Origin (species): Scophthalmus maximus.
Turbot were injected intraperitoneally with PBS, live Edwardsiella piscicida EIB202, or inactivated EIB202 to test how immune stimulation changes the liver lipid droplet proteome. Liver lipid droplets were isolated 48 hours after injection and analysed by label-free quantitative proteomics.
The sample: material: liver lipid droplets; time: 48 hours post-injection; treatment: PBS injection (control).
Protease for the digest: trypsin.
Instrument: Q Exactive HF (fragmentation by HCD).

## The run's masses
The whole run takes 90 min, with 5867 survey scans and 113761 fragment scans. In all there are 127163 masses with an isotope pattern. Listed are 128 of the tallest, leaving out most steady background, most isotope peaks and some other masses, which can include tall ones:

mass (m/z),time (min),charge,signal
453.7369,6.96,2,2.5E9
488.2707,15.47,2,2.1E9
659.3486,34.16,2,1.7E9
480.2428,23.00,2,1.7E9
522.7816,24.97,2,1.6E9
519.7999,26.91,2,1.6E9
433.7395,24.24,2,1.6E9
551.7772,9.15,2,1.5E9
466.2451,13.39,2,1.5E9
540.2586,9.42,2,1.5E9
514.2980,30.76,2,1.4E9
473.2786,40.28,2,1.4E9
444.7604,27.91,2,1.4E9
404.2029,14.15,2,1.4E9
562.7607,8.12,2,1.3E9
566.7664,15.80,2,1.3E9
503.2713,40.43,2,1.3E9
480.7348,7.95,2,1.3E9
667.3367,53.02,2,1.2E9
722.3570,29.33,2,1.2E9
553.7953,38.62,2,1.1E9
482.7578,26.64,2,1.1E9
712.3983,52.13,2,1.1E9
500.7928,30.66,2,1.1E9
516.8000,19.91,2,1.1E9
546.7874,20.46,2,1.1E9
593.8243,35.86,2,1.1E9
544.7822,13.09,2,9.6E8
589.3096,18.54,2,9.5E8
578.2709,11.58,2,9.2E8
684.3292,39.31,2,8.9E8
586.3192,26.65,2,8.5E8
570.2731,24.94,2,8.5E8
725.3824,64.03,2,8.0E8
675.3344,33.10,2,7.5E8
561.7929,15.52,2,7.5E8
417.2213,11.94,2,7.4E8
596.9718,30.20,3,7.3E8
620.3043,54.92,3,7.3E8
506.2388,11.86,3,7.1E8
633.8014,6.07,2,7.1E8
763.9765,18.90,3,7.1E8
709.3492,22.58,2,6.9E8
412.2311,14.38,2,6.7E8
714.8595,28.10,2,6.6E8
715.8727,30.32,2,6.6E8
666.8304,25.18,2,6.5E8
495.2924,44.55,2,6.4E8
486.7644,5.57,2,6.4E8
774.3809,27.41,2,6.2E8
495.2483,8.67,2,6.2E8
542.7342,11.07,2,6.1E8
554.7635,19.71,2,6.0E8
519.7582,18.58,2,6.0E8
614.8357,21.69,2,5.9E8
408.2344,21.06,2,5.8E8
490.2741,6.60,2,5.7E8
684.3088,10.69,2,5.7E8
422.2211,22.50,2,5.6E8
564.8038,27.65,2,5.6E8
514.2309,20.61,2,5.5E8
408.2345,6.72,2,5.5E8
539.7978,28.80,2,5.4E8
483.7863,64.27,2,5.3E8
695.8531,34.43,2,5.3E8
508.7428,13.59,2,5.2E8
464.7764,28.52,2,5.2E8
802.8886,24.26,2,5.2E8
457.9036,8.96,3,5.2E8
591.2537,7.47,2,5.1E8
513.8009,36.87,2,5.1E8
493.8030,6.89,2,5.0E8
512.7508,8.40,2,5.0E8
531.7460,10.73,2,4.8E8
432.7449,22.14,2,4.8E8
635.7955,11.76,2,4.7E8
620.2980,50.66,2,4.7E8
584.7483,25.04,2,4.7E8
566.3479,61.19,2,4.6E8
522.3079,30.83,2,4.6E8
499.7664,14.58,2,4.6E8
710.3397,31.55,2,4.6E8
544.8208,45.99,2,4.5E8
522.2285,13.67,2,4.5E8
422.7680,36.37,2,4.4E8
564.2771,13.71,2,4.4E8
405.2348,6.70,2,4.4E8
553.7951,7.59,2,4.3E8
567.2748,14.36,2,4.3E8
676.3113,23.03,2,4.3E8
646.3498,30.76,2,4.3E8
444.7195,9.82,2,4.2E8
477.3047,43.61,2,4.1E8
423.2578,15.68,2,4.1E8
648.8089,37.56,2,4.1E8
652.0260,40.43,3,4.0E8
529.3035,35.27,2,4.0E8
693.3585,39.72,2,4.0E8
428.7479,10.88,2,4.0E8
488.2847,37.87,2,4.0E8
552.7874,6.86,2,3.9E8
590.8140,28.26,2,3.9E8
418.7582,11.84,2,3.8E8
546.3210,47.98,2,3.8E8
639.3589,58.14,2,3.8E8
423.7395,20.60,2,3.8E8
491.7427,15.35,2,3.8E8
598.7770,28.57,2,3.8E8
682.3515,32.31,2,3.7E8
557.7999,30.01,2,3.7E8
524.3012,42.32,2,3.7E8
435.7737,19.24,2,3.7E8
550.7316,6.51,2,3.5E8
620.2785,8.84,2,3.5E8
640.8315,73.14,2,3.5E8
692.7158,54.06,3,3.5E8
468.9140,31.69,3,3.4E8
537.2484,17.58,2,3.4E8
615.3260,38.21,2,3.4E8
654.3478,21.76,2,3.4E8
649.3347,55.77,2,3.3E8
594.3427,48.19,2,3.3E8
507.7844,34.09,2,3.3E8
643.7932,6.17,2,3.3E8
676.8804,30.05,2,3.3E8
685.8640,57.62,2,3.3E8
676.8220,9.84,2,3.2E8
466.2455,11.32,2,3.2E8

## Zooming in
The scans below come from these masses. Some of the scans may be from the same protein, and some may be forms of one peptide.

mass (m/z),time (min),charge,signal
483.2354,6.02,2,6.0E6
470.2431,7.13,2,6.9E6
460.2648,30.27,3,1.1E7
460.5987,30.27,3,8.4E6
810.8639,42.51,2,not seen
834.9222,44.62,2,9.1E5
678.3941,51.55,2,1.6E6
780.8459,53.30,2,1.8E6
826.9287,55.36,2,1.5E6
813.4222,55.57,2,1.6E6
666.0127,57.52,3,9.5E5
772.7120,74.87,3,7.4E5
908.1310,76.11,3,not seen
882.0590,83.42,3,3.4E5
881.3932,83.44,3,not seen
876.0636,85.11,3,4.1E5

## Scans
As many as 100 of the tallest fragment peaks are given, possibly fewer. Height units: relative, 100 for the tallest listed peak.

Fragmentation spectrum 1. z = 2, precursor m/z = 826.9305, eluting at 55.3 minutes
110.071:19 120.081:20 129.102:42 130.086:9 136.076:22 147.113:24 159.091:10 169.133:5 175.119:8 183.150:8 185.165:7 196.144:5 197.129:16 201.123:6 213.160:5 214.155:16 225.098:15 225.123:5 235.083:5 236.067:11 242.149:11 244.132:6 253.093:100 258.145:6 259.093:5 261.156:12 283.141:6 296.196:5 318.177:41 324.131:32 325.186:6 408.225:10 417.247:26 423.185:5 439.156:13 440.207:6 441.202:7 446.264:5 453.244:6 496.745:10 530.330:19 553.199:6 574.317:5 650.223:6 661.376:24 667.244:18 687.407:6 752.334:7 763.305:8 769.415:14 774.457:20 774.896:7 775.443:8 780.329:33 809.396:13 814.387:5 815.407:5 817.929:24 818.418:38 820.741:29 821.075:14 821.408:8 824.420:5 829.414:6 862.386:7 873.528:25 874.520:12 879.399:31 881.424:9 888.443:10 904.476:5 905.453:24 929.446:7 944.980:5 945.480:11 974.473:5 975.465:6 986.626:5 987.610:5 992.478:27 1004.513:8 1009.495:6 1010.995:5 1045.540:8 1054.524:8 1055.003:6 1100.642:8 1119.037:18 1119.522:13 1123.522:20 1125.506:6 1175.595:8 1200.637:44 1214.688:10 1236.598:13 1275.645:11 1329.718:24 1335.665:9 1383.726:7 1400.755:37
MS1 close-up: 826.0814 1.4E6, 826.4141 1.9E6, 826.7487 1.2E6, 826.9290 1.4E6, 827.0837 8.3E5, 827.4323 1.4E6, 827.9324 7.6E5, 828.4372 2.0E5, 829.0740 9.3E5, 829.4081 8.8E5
Explained peaks: {"y(1)+": 147.11, "y(2)+": 261.16, "y(3)+": 318.18, "y(4)+": 417.25, "y(5)+": 530.33, "y(6)+": 661.38, "y(7)+": 774.46, "y(8)+": 873.53, "y(10)+": 1100.64, "y(11)+": 1214.69, "y(12)+": 1329.72, "y(13)+": 1400.76, "y(14)++": 769.42, "b(2)+": 253.09, "b(3)+": 324.13, "b(4)+": 439.16, "b(5)+": 553.20, "b(6)+": 667.24, "b(7)+": 780.33, "b(8)+": 879.40, "b(8)++": 440.21, "b(9)+": 992.48, "b(9)++": 496.75, "b(10)+": 1123.52, "b(11)+": 1236.60, "b(12)+": 1335.67, "y(1)-H2O+": 129.10, "y(1)-NH3+": 130.09, "y(2)-NH3+": 244.13, "y(13)-NH3+": 1383.73, "b(2)-H2O+": 235.08, "b(6)-NH3+": 650.22, "b(7)-NH3+": 763.31, "b(9)-H2O+": 974.47, "b(9)-NH3+": 975.47, "a(2)+": 225.10, "a(7)+": 752.33, "precursor-H2O++": 817.93, "precursor-NH3++": 818.42, "internal-IV-CO": 185.17, "internal-IV": 213.16, "immonium H": 110.07}
Candidates, best first:
#1 DHADNNIVIMLVGNK (fairly confident)
Source protein: small monomeric GTPase (F2P81_005851, A0A6A4TBT5)

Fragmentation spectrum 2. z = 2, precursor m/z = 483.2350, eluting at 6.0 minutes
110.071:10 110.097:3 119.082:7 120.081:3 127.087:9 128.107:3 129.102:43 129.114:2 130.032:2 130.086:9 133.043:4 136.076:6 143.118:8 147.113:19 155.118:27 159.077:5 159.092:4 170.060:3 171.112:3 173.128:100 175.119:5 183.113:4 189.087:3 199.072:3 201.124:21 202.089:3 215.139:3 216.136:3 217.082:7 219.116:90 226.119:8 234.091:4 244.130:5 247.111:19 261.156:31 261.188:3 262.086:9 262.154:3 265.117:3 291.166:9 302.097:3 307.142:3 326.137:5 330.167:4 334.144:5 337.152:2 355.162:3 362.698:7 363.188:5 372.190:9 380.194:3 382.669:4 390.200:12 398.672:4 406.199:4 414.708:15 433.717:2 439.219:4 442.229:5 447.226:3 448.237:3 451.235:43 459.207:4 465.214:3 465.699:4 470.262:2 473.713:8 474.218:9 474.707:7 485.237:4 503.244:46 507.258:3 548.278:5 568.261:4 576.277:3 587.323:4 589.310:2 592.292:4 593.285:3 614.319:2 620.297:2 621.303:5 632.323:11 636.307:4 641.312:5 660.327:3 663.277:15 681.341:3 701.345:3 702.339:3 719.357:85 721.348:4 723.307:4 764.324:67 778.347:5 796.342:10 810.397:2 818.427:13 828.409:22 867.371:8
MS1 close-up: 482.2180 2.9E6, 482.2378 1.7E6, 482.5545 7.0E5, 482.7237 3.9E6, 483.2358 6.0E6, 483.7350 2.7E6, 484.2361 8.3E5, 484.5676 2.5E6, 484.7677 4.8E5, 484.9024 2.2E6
Explained peaks: {"y(1)+": 147.11, "y(2)+": 261.16, "y(3)+": 390.20, "y(5)+": 632.32, "y(6)+": 719.36, "y(7)+": 818.43, "b(2)+": 247.11, "b(3)+": 334.14, "y(1)-H2O+": 129.10, "y(1)-NH3+": 130.09, "y(2)-NH3+": 244.13, "y(3)-H2O+": 372.19, "y(5)-H2O+": 614.32, "y(6)-H2O+": 701.35, "b(2)-CH4SO+": 183.11, "b(6)-CH4SO+": 641.31, "a(2)+": 219.12, "precursor-CH4SO++": 451.24, "internal-SEL": 330.17, "internal-SELE": 459.21}
Candidates, best first:
#1 M[Oxidation]VSELENK (confident)
Source protein: t-SNARE coiled-coil homology domain-containing protein (stx4, A0A8D3ACB0)

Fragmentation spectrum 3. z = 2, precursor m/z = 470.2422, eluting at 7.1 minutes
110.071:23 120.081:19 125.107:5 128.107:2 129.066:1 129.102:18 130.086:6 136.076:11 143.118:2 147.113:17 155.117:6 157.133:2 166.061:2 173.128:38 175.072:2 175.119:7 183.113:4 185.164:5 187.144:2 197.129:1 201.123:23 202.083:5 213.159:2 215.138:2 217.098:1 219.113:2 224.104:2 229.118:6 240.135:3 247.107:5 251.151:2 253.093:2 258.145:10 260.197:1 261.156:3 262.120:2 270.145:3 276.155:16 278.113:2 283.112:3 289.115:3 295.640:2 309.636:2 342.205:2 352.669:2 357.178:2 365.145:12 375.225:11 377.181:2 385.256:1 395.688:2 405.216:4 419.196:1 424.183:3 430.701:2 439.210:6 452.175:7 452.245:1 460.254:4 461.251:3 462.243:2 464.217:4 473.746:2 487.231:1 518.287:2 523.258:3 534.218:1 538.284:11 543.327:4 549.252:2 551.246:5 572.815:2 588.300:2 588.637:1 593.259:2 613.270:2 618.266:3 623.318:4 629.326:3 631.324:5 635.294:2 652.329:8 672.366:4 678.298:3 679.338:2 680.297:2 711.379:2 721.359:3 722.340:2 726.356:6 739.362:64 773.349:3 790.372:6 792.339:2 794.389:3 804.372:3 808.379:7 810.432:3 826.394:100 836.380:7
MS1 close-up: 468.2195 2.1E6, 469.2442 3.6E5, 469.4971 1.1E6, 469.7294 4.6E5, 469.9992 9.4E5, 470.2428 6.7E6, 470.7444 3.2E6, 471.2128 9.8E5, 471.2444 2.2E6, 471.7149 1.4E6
Explained peaks: {"y(1)+": 147.11, "y(2)+": 276.16, "y(3)+": 375.23, "y(4)+": 538.28, "y(5)+": 652.33, "y(6)+": 739.36, "y(7)+": 826.39, "b(2)+": 201.12, "y(1)-H2O+": 129.10, "y(1)-NH3+": 130.09, "y(2)-H2O+": 258.15, "y(6)-H2O+": 721.36, "y(6)-NH3+": 722.34, "y(7)-H2O+": 808.38, "b(2)-H2O+": 183.11, "b(3)-H2O+": 270.15, "a(2)+": 173.13, "internal-SS": 175.07, "internal-SN": 202.08, "internal-VE": 229.12, "internal-NY": 278.11, "internal-SSN": 289.12, "internal-SNY": 365.15, "internal-NYV": 377.18, "internal-SSNY": 452.18, "internal-SNYV": 464.22, "immonium Y": 136.08}
Candidates, best first:
#1 LSSNYVEK (confident)
Source protein: t-SNARE coiled-coil homology domain-containing protein (stx4, A0A8D3ACB0)

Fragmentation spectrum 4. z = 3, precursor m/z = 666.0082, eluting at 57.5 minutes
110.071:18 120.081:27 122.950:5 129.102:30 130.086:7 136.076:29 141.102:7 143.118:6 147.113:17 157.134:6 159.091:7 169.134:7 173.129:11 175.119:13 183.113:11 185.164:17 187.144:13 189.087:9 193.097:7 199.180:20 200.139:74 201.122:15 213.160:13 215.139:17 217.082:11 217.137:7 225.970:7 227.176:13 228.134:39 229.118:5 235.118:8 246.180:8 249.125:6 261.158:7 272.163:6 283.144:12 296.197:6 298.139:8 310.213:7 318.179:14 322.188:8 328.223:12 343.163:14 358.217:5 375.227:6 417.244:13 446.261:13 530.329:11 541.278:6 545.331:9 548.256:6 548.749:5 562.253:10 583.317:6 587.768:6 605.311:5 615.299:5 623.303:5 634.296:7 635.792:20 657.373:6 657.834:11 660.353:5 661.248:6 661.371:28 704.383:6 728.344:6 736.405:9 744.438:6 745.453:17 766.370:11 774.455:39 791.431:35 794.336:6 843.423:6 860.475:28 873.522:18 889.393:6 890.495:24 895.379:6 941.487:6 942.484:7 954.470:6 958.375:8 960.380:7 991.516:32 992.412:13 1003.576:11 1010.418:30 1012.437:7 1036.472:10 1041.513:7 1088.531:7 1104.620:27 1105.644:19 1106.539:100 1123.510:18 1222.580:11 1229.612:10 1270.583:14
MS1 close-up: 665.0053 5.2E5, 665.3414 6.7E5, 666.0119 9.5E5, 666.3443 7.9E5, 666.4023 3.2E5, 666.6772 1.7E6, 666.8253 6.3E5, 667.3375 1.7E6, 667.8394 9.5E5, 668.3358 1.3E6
Explained peaks: {"y(1)+": 147.11, "y(2)+": 261.16, "y(3)+": 318.18, "y(4)+": 417.24, "y(5)+": 530.33, "y(6)+": 661.37, "y(7)+": 774.46, "y(8)+": 873.52, "b(9)+": 1010.42, "b(10)+": 1123.51, "b(10)++": 562.25, "b(11)+": 1222.58, "y(1)-H2O+": 129.10, "y(1)-NH3+": 130.09, "b(9)-H2O+": 992.41, "a(2)+": 215.14, "internal-IML": 358.22, "immonium H": 110.07}
Candidates, best first:
#1 ELQDHADSNIVIMLVGNK (confident)
Source protein: a variant or close relative of small monomeric GTPase (F2P81_005851, A0A6A4TBT5)
Probable co-eluting peptide: ILTLVSEISVTR, 2+, precursor 665.90. Ions: y(1)+ 175.12, b(2)+ 227.18, b(3)+ 328.22, y(7)+ 791.43, y(8)+ 890.50, y(9)+ 1003.58, y(10)+ 1104.62

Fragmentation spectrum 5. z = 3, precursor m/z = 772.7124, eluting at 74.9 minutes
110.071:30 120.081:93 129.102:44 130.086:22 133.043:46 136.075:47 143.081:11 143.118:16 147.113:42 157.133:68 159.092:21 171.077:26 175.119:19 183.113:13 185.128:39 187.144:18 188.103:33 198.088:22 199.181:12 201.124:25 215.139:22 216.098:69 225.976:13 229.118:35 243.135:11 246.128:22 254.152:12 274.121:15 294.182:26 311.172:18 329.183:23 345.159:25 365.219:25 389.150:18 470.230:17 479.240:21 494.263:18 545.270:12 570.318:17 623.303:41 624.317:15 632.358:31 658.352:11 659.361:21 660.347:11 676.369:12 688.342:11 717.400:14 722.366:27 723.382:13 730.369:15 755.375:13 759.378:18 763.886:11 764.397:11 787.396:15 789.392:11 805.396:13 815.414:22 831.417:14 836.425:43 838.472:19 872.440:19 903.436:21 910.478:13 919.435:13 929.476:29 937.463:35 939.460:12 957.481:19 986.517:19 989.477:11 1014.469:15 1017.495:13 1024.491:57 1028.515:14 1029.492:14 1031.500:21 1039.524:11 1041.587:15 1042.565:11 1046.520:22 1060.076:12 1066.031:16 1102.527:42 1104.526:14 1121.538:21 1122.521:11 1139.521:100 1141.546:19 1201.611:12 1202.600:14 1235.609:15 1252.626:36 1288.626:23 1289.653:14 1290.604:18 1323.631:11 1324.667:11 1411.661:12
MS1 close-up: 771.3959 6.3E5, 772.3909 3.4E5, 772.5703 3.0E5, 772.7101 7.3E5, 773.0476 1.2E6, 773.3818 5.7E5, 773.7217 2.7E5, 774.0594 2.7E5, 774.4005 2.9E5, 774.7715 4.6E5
Explained peaks: {"y(1)+": 147.11, "y(2)+": 294.18, "y(3)+": 365.22, "y(3)++": 183.11, "y(4)+": 494.26, "y(5)+": 623.30, "y(6)+": 722.37, "y(7)+": 836.43, "y(8)+": 937.46, "y(9)+": 1024.49, "y(10)+": 1139.52, "y(11)+": 1252.63, "y(12)+": 1323.63, "b(2)+": 216.10, "b(3)+": 329.18, "b(6)+": 676.37, "b(7)+": 805.40, "y(1)-H2O+": 129.10, "y(1)-NH3+": 130.09, "y(8)-H2O+": 919.44, "b(2)-H2O+": 198.09, "b(3)-H2O+": 311.17, "b(5)-H2O+": 545.27, "b(6)-H2O+": 658.35, "b(7)-H2O+": 787.40, "b(10)-H2O+": 1046.52, "a(2)+": 188.10, "immonium F": 120.08}
Candidates, best first:
#1 NTLSFLETSALDSTNVEEAFK (confident)
Source protein: small monomeric GTPase (F2P81_005851, A0A6A4TBT5)
Probable co-eluting peptide: ALC[Carbamidomethyl]LDLLDLSVAQNTFEQHK, 3+, precursor 772.39. Ions: b(2)+ 185.13, b(3)+ 345.16, y(5)+ 688.34, y(6)+ 789.39, y(7)+ 903.44, y(9)+ 1102.53, y(11)+ 1288.63

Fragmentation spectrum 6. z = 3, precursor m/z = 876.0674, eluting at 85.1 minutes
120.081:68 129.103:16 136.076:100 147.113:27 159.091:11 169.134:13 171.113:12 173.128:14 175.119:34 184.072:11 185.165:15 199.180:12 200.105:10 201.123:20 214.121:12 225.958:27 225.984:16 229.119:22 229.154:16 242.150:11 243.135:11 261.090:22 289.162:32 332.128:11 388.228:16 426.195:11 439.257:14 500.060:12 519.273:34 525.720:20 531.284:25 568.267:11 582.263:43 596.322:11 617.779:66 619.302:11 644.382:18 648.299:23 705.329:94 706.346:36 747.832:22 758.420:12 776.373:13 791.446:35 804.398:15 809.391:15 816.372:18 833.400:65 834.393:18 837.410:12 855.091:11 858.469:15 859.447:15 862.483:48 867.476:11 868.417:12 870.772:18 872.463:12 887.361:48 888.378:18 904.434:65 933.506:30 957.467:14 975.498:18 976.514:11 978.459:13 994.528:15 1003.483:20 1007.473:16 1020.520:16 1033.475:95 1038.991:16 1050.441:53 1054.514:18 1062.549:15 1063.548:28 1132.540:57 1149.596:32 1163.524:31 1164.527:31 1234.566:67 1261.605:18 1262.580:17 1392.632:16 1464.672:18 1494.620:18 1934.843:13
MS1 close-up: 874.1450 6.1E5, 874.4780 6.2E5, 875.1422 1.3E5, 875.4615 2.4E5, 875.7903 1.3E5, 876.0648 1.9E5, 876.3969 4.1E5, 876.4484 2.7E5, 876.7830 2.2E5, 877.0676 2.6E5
Explained peaks: {"y(1)+": 175.12, "y(2)+": 289.16, "y(3)+": 388.23, "y(4)+": 519.27, "y(6)+": 705.33, "y(7)+": 833.40, "y(8)+": 904.43, "y(9)+": 1033.48, "y(10)+": 1132.54, "y(11)+": 1261.61, "y(12)+": 1392.63, "b(2)+": 229.12, "b(7)+": 887.36, "b(8)+": 1050.44, "b(8)++": 525.72, "b(9)+": 1163.52, "b(9)++": 582.26, "b(10)+": 1234.57, "b(10)++": 617.78, "b(12)+": 1494.62, "b(12)++": 747.83, "y(7)-NH3+": 816.37, "b(15)-H2O++": 888.38, "a(2)+": 201.12, "internal-AQ": 200.11, "internal-VN": 214.12, "internal-ME": 261.09, "internal-AME": 332.13, "immonium F": 120.08, "immonium Y": 136.08, "b(9)+ isotope": 1164.53}
Candidates, best first:
#1 DLHDMFQYLAMEVEAQGEMVNR (confident)
Source protein: t-SNARE coiled-coil homology domain-containing protein (stx4, A0A8D3ACB0)
Probable co-eluting peptide: VGVQDFVLLENYTSEAAFIENLR, 3+, precursor 876.45. Ions: y(6)+ 791.45, b(8)+ 858.47, y(7)+ 862.48, y(10)+ 1149.60

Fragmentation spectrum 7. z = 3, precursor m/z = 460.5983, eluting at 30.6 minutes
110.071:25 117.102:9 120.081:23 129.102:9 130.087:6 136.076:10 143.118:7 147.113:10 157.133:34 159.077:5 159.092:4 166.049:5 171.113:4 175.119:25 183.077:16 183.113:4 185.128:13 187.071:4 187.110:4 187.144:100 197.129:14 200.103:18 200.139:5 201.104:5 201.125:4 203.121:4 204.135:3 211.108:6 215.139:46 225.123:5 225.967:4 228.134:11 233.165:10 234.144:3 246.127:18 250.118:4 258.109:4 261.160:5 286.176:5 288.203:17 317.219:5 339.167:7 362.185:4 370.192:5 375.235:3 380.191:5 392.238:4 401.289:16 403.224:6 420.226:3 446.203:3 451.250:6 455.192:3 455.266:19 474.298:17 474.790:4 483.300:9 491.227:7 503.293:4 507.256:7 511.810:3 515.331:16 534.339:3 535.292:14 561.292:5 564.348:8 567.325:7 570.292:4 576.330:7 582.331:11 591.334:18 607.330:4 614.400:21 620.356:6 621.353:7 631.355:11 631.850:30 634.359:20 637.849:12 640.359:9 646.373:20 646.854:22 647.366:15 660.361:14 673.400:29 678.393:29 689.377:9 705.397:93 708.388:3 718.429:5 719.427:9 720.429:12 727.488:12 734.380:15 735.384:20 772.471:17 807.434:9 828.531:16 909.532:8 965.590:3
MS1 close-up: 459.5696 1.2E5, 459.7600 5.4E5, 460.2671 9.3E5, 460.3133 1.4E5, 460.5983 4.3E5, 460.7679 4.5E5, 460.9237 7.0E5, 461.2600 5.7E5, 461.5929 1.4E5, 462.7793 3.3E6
Explained peaks: {"y(1)+": 175.12, "y(2)+": 288.20, "y(3)+": 375.24, "y(4)+": 503.29, "y(6)+": 673.40, "y(7)+": 772.47, "y(8)+": 909.53, "y(8)++": 455.27, "y(9)++": 511.81, "y(10)++": 576.33, "y(11)++": 640.36, "b(2)+": 228.13, "y(10)-H2O++": 567.33, "y(11)-H2O++": 631.36, "y(11)-NH3++": 631.85, "b(2)-NH3+": 211.11, "b(3)-H2O+": 339.17, "a(2)+": 200.14, "internal-EIH-H2O": 362.19, "internal-EIH": 380.19, "immonium H": 110.07}
Candidates, best first:
#1 VQEIHVGLQSLR selected as M+1 (confident)
Source protein: t-SNARE coiled-coil homology domain-containing protein (stx4, A0A8D3ACB0)

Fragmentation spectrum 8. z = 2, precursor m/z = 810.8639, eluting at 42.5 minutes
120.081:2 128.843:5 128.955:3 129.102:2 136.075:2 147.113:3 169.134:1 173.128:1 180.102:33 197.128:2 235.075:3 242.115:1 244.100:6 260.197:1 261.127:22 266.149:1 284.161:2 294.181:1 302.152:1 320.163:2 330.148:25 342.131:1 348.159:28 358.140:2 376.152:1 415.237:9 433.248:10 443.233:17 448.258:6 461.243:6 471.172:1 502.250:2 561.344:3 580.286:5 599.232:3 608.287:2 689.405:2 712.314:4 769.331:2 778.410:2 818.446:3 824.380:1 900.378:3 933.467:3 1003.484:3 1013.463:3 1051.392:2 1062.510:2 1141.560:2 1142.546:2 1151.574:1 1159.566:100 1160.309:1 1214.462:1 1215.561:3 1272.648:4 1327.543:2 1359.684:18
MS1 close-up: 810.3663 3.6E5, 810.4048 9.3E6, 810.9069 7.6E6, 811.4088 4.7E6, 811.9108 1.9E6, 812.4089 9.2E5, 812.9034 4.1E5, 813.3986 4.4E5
Explained peaks: {"y(1)+": 147.11, "y(2)+": 294.18, "b(8)+": 1051.39, "b(9)+": 1214.46, "b(10)+": 1327.54, "y(1)-H2O+": 129.10, "immonium F": 120.08, "immonium Y": 136.08}
Candidates, best first:
#1 [Acetyl]-SNREDEYDYLFK (fairly confident)
Source protein: a variant or close relative of small monomeric GTPase (F2P81_005851, A0A6A4TBT5)
Probable co-eluting peptide: IM[Oxidation]SIPEDEQIGMLK, 2+, precursor 810.41. Ions: y(2)+ 260.20, b(2)+ 261.13, b(3)+ 348.16, y(4)+ 448.26, b(4)+ 461.24, y(5)+ 561.34, y(6)+ 689.41, y(7)+ 818.45, y(8)+ 933.47, y(9)+ 1062.51, y(10)+ 1159.57, y(11)+ 1272.65, y(12)+ 1359.68

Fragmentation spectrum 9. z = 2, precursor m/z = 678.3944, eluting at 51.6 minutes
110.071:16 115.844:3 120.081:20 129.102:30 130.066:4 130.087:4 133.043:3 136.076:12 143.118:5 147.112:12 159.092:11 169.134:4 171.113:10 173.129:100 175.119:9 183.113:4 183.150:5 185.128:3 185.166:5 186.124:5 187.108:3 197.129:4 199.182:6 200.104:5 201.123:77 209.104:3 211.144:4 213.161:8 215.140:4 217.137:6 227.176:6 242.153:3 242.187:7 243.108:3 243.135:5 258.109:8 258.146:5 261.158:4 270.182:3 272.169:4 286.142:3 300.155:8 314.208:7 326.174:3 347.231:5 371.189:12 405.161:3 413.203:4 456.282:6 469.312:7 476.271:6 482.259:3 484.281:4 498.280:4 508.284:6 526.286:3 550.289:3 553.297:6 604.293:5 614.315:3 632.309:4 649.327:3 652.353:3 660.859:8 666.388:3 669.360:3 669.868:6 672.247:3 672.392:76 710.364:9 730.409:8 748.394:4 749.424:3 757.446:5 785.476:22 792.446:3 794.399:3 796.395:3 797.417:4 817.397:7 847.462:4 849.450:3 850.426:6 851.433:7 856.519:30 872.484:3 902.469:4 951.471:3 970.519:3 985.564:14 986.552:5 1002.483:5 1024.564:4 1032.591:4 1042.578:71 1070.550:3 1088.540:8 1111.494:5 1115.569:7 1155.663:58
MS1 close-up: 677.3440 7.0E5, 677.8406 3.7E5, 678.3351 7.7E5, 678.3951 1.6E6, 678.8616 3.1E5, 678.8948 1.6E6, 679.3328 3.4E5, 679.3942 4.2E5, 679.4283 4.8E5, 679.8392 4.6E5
Explained peaks: {"y(1)+": 147.11, "y(3)+": 347.23, "y(4)+": 476.27, "y(6)+": 672.39, "y(7)+": 785.48, "y(8)+": 856.52, "y(9)+": 985.56, "y(10)+": 1042.58, "y(11)+": 1155.66, "b(2)+": 201.12, "b(3)+": 314.21, "y(1)-H2O+": 129.10, "y(1)-NH3+": 130.09, "y(2)-H2O+": 242.19, "y(9)-H2O++": 484.28, "y(10)-H2O+": 1024.56, "b(2)-H2O+": 183.11, "b(5)-H2O+": 482.26, "b(6)-H2O+": 553.30, "b(7)-H2O+": 666.39, "a(2)+": 173.13, "internal-LG-CO": 143.12, "internal-PV-CO": 169.13, "internal-LG": 171.11, "internal-LP-CO": 183.15, "internal-AL": 185.13, "internal-VL-CO": 185.17, "internal-PV": 197.13, "internal-LP": 211.14, "internal-VL": 213.16, "internal-GEA": 258.11, "internal-VLG": 270.18, "internal-LGE": 300.16, "internal-PVE": 326.17, "internal-PVES": 413.20, "internal-PVESL": 526.29}
Candidates, best first:
#1 TVLGEALPVESLK (confident)
Source protein: t-SNARE coiled-coil homology domain-containing protein (stx4, A0A8D3ACB0)

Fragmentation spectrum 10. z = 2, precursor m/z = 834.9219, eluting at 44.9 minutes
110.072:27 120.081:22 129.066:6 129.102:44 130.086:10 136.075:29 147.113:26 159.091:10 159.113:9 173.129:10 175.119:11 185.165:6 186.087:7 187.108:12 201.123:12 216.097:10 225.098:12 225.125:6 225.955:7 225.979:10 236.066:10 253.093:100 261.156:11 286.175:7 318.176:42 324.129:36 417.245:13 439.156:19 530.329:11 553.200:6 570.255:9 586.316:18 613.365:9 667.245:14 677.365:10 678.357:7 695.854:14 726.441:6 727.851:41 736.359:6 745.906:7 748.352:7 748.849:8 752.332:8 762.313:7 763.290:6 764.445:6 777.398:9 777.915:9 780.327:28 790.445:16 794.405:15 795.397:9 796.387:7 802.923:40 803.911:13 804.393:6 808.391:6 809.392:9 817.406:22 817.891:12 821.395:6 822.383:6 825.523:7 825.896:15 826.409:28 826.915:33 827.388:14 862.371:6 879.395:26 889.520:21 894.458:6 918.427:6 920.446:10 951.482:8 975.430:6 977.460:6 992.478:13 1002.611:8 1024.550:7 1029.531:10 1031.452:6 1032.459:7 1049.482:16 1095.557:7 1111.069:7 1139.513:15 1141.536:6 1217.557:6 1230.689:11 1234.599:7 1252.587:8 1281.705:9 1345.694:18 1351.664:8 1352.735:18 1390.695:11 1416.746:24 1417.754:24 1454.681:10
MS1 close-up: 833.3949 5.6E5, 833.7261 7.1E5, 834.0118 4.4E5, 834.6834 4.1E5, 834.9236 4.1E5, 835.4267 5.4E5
Compared with scan 1, this peptide measures about 15.98 Da heavier. The peaks in common include scan 1's b(7)+, b(8)+, b(9)+, y(1)+, y(2)+, y(3)+, y(4)+ and y(5)+. Shifted by that mass: scan 1's b(10)+ to 1139.51, b(11)+ to 1252.59, b(12)+ to 1351.66, y(6)+ to 677.37, y(7)+ to 790.45.
Explained peaks: {"y(1)+": 147.11, "y(2)+": 261.16, "y(3)+": 318.18, "y(4)+": 417.25, "y(5)+": 530.33, "y(6)+": 677.37, "y(7)+": 790.45, "y(8)+": 889.52, "y(11)+": 1230.69, "y(13)+": 1416.75, "b(2)+": 253.09, "b(3)+": 324.13, "b(4)+": 439.16, "b(5)+": 553.20, "b(6)+": 667.25, "b(7)+": 780.33, "b(8)+": 879.40, "b(9)+": 992.48, "b(10)+": 1139.51, "b(10)++": 570.26, "b(11)+": 1252.59, "b(12)+": 1351.66, "y(1)-H2O+": 129.10, "y(1)-NH3+": 130.09, "y(6)-CH4SO+": 613.37, "y(8)-CH4SO+": 825.52, "b(7)-H2O+": 762.31, "b(8)-NH3+": 862.37, "b(11)-H2O+": 1234.60, "a(2)+": 225.10, "a(7)+": 752.33, "precursor-CH4SO++": 802.92, "precursor-NH3++": 826.41, "immonium H": 110.07, "precursor-NH3++ isotope": 826.92, "y(13)+ isotope": 1417.75}
Candidates, best first:
#1 DHADNNIVIM[Oxidation]LVGNK (confident)
Source protein: small monomeric GTPase (F2P81_005851, A0A6A4TBT5)

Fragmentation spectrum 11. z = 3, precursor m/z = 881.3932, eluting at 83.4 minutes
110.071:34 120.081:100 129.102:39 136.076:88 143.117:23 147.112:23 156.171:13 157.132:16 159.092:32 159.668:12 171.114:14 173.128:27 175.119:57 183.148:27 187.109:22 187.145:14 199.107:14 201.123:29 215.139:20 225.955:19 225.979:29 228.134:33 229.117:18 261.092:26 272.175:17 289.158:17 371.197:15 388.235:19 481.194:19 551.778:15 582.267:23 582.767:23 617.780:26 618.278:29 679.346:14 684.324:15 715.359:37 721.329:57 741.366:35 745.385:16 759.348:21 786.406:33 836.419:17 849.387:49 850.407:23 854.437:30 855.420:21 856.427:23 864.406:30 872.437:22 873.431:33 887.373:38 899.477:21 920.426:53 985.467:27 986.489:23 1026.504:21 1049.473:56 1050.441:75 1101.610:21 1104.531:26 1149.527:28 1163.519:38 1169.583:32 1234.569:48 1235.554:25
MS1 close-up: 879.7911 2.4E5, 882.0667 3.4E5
Against scan 6, this peptide measures about 15.98 Da heavier. Recurring here: that scan's b(8)+, b(9)+, b(9)++, b(10)+, b(10)++, y(1)+, y(2)+ and y(3)+. Moved by the same mass: that scan's y(7)+ to 849.39, y(8)+ to 920.43, y(9)+ to 1049.47.
Explained peaks: {"y(1)+": 175.12, "y(2)+": 289.16, "y(3)+": 388.24, "y(6)+": 721.33, "y(7)+": 849.39, "y(8)+": 920.43, "y(9)+": 1049.47, "b(2)+": 229.12, "b(7)+": 887.37, "b(8)+": 1050.44, "b(9)+": 1163.52, "b(9)++": 582.27, "b(10)+": 1234.57, "b(10)++": 617.78, "y(3)-NH3+": 371.20, "y(8)-CH4SO+": 856.43, "y(9)-CH4SO+": 985.47, "a(2)+": 201.12, "internal-ME": 261.09, "immonium H": 110.07, "immonium F": 120.08, "immonium Y": 136.08, "b(9)++ isotope": 582.77, "b(10)++ isotope": 618.28}
Candidates, best first:
#1 DLHDMFQYLAMEVEAQGEM[Oxidation]VNR (confident)
Source protein: t-SNARE coiled-coil homology domain-containing protein (stx4, A0A8D3ACB0)

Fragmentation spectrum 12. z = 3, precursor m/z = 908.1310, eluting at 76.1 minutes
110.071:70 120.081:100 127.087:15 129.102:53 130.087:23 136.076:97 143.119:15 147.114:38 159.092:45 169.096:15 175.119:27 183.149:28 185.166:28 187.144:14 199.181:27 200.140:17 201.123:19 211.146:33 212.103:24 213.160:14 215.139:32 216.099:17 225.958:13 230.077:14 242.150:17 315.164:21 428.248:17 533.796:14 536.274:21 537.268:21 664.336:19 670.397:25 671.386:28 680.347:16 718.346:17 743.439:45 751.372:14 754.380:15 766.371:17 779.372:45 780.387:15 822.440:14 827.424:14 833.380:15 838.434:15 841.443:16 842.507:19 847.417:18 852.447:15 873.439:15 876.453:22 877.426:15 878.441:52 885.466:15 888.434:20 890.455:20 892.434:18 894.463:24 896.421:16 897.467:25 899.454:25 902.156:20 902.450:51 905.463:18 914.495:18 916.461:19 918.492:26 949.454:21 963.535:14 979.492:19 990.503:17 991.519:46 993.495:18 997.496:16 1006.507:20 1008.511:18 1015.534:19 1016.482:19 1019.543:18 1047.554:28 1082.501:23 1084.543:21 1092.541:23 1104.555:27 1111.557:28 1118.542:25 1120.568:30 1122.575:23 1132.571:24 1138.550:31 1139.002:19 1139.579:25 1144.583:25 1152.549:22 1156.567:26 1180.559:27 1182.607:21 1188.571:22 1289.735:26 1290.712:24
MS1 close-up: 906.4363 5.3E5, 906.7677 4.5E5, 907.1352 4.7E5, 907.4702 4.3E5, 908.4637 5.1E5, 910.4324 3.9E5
Explained peaks: no ion series assigned
Candidates, best first: not identified

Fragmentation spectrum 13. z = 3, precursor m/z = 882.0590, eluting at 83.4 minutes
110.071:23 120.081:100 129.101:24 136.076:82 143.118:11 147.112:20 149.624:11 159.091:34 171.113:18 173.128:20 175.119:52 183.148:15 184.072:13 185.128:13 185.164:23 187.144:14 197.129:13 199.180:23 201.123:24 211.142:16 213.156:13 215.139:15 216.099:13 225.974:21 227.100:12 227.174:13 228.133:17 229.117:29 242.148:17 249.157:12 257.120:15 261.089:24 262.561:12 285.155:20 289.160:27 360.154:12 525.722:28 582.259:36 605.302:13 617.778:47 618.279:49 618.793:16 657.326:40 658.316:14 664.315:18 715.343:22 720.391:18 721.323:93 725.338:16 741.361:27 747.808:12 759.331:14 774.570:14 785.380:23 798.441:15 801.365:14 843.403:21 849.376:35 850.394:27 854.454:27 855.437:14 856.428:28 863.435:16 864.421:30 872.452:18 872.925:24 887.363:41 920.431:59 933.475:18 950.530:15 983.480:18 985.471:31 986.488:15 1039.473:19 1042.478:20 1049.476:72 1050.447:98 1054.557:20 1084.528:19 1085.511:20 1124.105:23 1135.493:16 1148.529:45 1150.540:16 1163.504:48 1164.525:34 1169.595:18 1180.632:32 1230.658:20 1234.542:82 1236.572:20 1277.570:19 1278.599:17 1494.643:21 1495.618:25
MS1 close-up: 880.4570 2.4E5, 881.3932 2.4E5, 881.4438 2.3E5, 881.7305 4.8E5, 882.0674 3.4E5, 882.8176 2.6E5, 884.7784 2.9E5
Explained peaks: {"y(1)+": 175.12, "y(2)+": 289.16, "y(5)+": 664.32, "y(6)+": 721.32, "y(7)+": 849.38, "y(8)+": 920.43, "y(9)+": 1049.48, "y(10)+": 1148.53, "y(11)+": 1277.57, "b(2)+": 229.12, "b(7)+": 887.36, "b(8)+": 1050.45, "b(8)++": 525.72, "b(9)+": 1163.50, "b(9)++": 582.26, "b(10)+": 1234.54, "b(10)++": 617.78, "b(12)+": 1494.64, "b(12)++": 747.81, "y(6)-CH4SO+": 657.33, "y(8)-CH4SO+": 856.43, "y(9)-CH4SO+": 985.47, "y(10)-CH4SO+": 1084.53, "a(2)+": 201.12, "internal-LA": 185.13, "internal-ME": 261.09, "internal-MEV": 360.15, "immonium H": 110.07, "immonium F": 120.08, "immonium Y": 136.08, "b(10)++ isotope": 618.28}
Candidates, best first:
#1 DLHDMFQYLAMEVEAQGEM[Oxidation]VNR selected as M+2 (confident)
Source protein: t-SNARE coiled-coil homology domain-containing protein (stx4, A0A8D3ACB0)

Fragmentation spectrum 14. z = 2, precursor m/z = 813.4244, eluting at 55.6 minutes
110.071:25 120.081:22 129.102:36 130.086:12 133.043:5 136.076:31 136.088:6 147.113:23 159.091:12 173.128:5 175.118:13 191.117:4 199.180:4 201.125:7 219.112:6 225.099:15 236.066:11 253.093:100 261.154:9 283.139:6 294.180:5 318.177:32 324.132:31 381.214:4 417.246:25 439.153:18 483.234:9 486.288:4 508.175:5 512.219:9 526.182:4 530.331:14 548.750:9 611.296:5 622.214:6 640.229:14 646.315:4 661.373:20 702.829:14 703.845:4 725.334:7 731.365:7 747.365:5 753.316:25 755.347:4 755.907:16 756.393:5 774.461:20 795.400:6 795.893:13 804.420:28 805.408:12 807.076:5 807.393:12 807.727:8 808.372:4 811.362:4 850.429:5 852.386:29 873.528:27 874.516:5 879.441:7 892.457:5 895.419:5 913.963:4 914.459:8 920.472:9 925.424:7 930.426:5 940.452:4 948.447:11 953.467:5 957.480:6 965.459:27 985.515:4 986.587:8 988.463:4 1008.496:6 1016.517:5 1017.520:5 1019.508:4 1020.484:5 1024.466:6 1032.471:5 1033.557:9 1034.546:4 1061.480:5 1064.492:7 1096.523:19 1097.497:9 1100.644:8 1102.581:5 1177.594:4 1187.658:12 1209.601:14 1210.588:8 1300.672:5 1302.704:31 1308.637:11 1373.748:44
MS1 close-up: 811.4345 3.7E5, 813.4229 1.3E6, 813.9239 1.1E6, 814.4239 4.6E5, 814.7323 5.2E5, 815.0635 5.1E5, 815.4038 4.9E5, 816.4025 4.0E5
Against scan 4, the neutral mass is about 370.17 Da lighter. Recurring here: that scan's y(1)+, y(2)+, y(3)+, y(4)+, y(5)+, y(6)+, y(7)+ and y(8)+.
Explained peaks: {"y(1)+": 147.11, "y(2)+": 261.15, "y(3)+": 318.18, "y(4)+": 417.25, "y(5)+": 530.33, "y(6)+": 661.37, "y(7)+": 774.46, "y(8)+": 873.53, "y(10)+": 1100.64, "y(11)+": 1187.66, "y(12)+": 1302.70, "y(13)+": 1373.75, "y(14)++": 755.91, "b(2)+": 253.09, "b(3)+": 324.13, "b(4)+": 439.15, "b(5)+": 526.18, "b(6)+": 640.23, "b(7)+": 753.32, "b(8)+": 852.39, "b(9)+": 965.46, "b(9)++": 483.23, "b(10)+": 1096.52, "b(10)++": 548.75, "b(11)+": 1209.60, "b(12)+": 1308.64, "y(1)-H2O+": 129.10, "y(1)-NH3+": 130.09, "b(5)-H2O+": 508.18, "b(6)-H2O+": 622.21, "b(9)-NH3+": 948.45, "b(12)-NH3++": 646.32, "b(14)-H2O++": 731.37, "a(2)+": 225.10, "precursor-H2O++": 804.42, "immonium H": 110.07}
Candidates, best first:
#1 DHADSNIVIMLVGNK (fairly confident)
Source protein: a variant or close relative of small monomeric GTPase (F2P81_005851, A0A6A4TBT5)

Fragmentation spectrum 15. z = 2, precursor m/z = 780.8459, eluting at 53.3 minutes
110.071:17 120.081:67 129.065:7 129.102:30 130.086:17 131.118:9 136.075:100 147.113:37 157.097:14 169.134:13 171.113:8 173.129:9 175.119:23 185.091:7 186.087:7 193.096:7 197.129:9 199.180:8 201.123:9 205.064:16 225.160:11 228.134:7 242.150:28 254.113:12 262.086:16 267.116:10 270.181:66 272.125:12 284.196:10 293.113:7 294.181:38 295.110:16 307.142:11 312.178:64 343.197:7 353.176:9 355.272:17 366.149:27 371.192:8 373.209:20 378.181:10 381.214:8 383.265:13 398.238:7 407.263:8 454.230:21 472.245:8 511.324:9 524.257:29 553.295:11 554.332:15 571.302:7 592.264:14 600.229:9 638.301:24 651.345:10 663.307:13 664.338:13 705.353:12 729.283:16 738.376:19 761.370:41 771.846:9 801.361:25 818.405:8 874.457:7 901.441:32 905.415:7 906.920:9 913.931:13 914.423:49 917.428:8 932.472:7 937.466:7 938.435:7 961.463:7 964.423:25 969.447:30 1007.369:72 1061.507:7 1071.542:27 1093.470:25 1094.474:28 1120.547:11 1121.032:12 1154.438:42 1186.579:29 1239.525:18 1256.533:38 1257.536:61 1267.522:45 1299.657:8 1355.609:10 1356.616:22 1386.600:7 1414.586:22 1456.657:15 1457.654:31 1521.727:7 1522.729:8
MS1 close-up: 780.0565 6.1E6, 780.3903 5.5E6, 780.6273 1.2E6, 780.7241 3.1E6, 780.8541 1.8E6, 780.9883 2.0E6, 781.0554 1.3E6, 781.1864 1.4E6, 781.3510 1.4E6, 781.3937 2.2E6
Explained peaks: {"y(1)+": 147.11, "y(2)+": 294.18, "y(3)+": 407.26, "y(4)+": 554.33, "y(7)+": 961.46, "b(6)+": 729.28, "b(8)+": 1007.37, "b(9)+": 1154.44, "b(10)+": 1267.52, "b(11)+": 1414.59, "y(1)-H2O+": 129.10, "y(1)-NH3+": 130.09, "y(5)-H2O+": 651.35, "a(2)+": 186.09, "a(10)+": 1239.53, "a(11)+": 1386.60, "precursor-H2O++": 771.85, "immonium F": 120.08, "immonium Y": 136.08}
Candidates, best first:
#1 [Acetyl]-GNRDDEYDFLFK (fairly confident)
Source protein: small monomeric GTPase (F2P81_005851, A0A6A4TBT5)
Probable co-eluting peptide: VGLLQPSSVTVYEYYNPDHR, 3+, precursor 779.72. Ions: b(2)+ 157.10, y(1)+ 175.12, b(3)+ 270.18, y(2)+ 312.18, b(4)+ 383.27, b(5)+ 511.32, y(4)+ 524.26, y(5)+ 638.30, y(6)+ 801.36, y(7)+ 964.42, y(8)+ 1093.47, y(9)+ 1256.53, y(10)+ 1355.61, y(11)+ 1456.66

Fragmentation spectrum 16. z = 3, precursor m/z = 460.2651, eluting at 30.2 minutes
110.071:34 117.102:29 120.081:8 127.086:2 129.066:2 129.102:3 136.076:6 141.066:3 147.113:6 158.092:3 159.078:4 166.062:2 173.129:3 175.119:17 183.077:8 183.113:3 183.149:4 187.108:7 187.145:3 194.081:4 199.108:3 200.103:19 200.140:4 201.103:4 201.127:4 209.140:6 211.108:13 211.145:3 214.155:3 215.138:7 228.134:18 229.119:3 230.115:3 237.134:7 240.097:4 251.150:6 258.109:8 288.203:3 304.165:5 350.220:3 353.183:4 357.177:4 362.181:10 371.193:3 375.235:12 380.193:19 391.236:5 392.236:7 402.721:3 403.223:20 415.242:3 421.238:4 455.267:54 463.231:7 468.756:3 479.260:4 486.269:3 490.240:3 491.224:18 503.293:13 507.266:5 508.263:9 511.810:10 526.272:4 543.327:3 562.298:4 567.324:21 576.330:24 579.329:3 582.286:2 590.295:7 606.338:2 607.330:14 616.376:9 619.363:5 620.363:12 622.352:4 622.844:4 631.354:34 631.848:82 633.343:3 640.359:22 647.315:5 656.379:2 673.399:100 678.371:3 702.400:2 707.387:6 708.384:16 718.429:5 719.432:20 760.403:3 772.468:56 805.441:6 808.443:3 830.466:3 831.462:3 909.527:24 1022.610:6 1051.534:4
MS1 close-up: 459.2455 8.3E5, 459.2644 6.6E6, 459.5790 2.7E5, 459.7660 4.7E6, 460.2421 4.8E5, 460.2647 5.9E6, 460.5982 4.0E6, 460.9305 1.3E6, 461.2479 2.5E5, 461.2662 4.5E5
Explained peaks: {"y(1)+": 175.12, "y(2)+": 288.20, "y(3)+": 375.24, "y(4)+": 503.29, "y(5)+": 616.38, "y(6)+": 673.40, "y(7)+": 772.47, "y(8)+": 909.53, "y(8)++": 455.27, "y(9)+": 1022.61, "y(9)++": 511.81, "y(10)++": 576.33, "y(11)++": 640.36, "b(2)+": 228.13, "b(3)+": 357.18, "b(5)++": 304.17, "y(1)-NH3+": 158.09, "y(4)-NH3+": 486.27, "y(6)-NH3+": 656.38, "y(10)-H2O++": 567.32, "y(11)-H2O++": 631.35, "y(11)-NH3++": 631.85, "b(2)-NH3+": 211.11, "b(5)-NH3+": 590.30, "a(2)+": 200.14, "internal-HV-CO": 209.14, "internal-QE-CO": 230.12, "internal-HV": 237.13, "internal-QE-H2O": 240.10, "internal-IH": 251.15, "internal-QE": 258.11, "internal-IHV": 350.22, "internal-QEI-H2O": 353.18, "internal-EIH-H2O": 362.18, "internal-QEI": 371.19, "internal-EIH": 380.19, "internal-EIHV": 479.26, "immonium H": 110.07}
Candidates, best first:
#1 VQEIHVGLQSLR (confident)
Source protein: t-SNARE coiled-coil homology domain-containing protein (stx4, A0A8D3ACB0)

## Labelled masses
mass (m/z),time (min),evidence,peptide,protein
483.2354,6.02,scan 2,M[Oxidation]VSELENK,stx4
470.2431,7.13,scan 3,LSSNYVEK,stx4
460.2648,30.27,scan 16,VQEIHVGLQSLR,stx4
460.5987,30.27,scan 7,VQEIHVGLQSLR selected as M+1,stx4
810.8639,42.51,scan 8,[Acetyl]-SNREDEYDYLFK,a variant or close relative of small monomeric GTPase (A0A6A4TBT5)
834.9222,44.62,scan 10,DHADNNIVIM[Oxidation]LVGNK,small monomeric GTPase (A0A6A4TBT5)
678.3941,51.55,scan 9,TVLGEALPVESLK,stx4
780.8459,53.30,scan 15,[Acetyl]-GNRDDEYDFLFK,small monomeric GTPase (A0A6A4TBT5)
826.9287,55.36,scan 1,DHADNNIVIMLVGNK,small monomeric GTPase (A0A6A4TBT5)
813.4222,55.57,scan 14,DHADSNIVIMLVGNK,a variant or close relative of small monomeric GTPase (A0A6A4TBT5)
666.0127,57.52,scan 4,ELQDHADSNIVIMLVGNK,a variant or close relative of small monomeric GTPase (A0A6A4TBT5)
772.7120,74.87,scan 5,NTLSFLETSALDSTNVEEAFK,small monomeric GTPase (A0A6A4TBT5)
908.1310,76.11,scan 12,no label,-
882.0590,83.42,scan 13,DLHDMFQYLAMEVEAQGEM[Oxidation]VNR selected as M+2,stx4
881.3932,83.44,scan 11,DLHDMFQYLAMEVEAQGEM[Oxidation]VNR,stx4
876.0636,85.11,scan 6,DLHDMFQYLAMEVEAQGEMVNR,stx4

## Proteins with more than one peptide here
- Scans 1, 4, 5, 8, 10, 14 and 15: 6 peptides of small monomeric GTPase (F2P81_005851, A0A6A4TBT5) or of its close relatives.
- Scans 2, 3, 6, 7, 9, 11, 13 and 16: 5 peptides of t-SNARE coiled-coil homology domain-containing protein (stx4, A0A8D3ACB0). These scans cover residues 22-33, 35-42, 45-57, 195-216 and 223-230 of its 357 residues.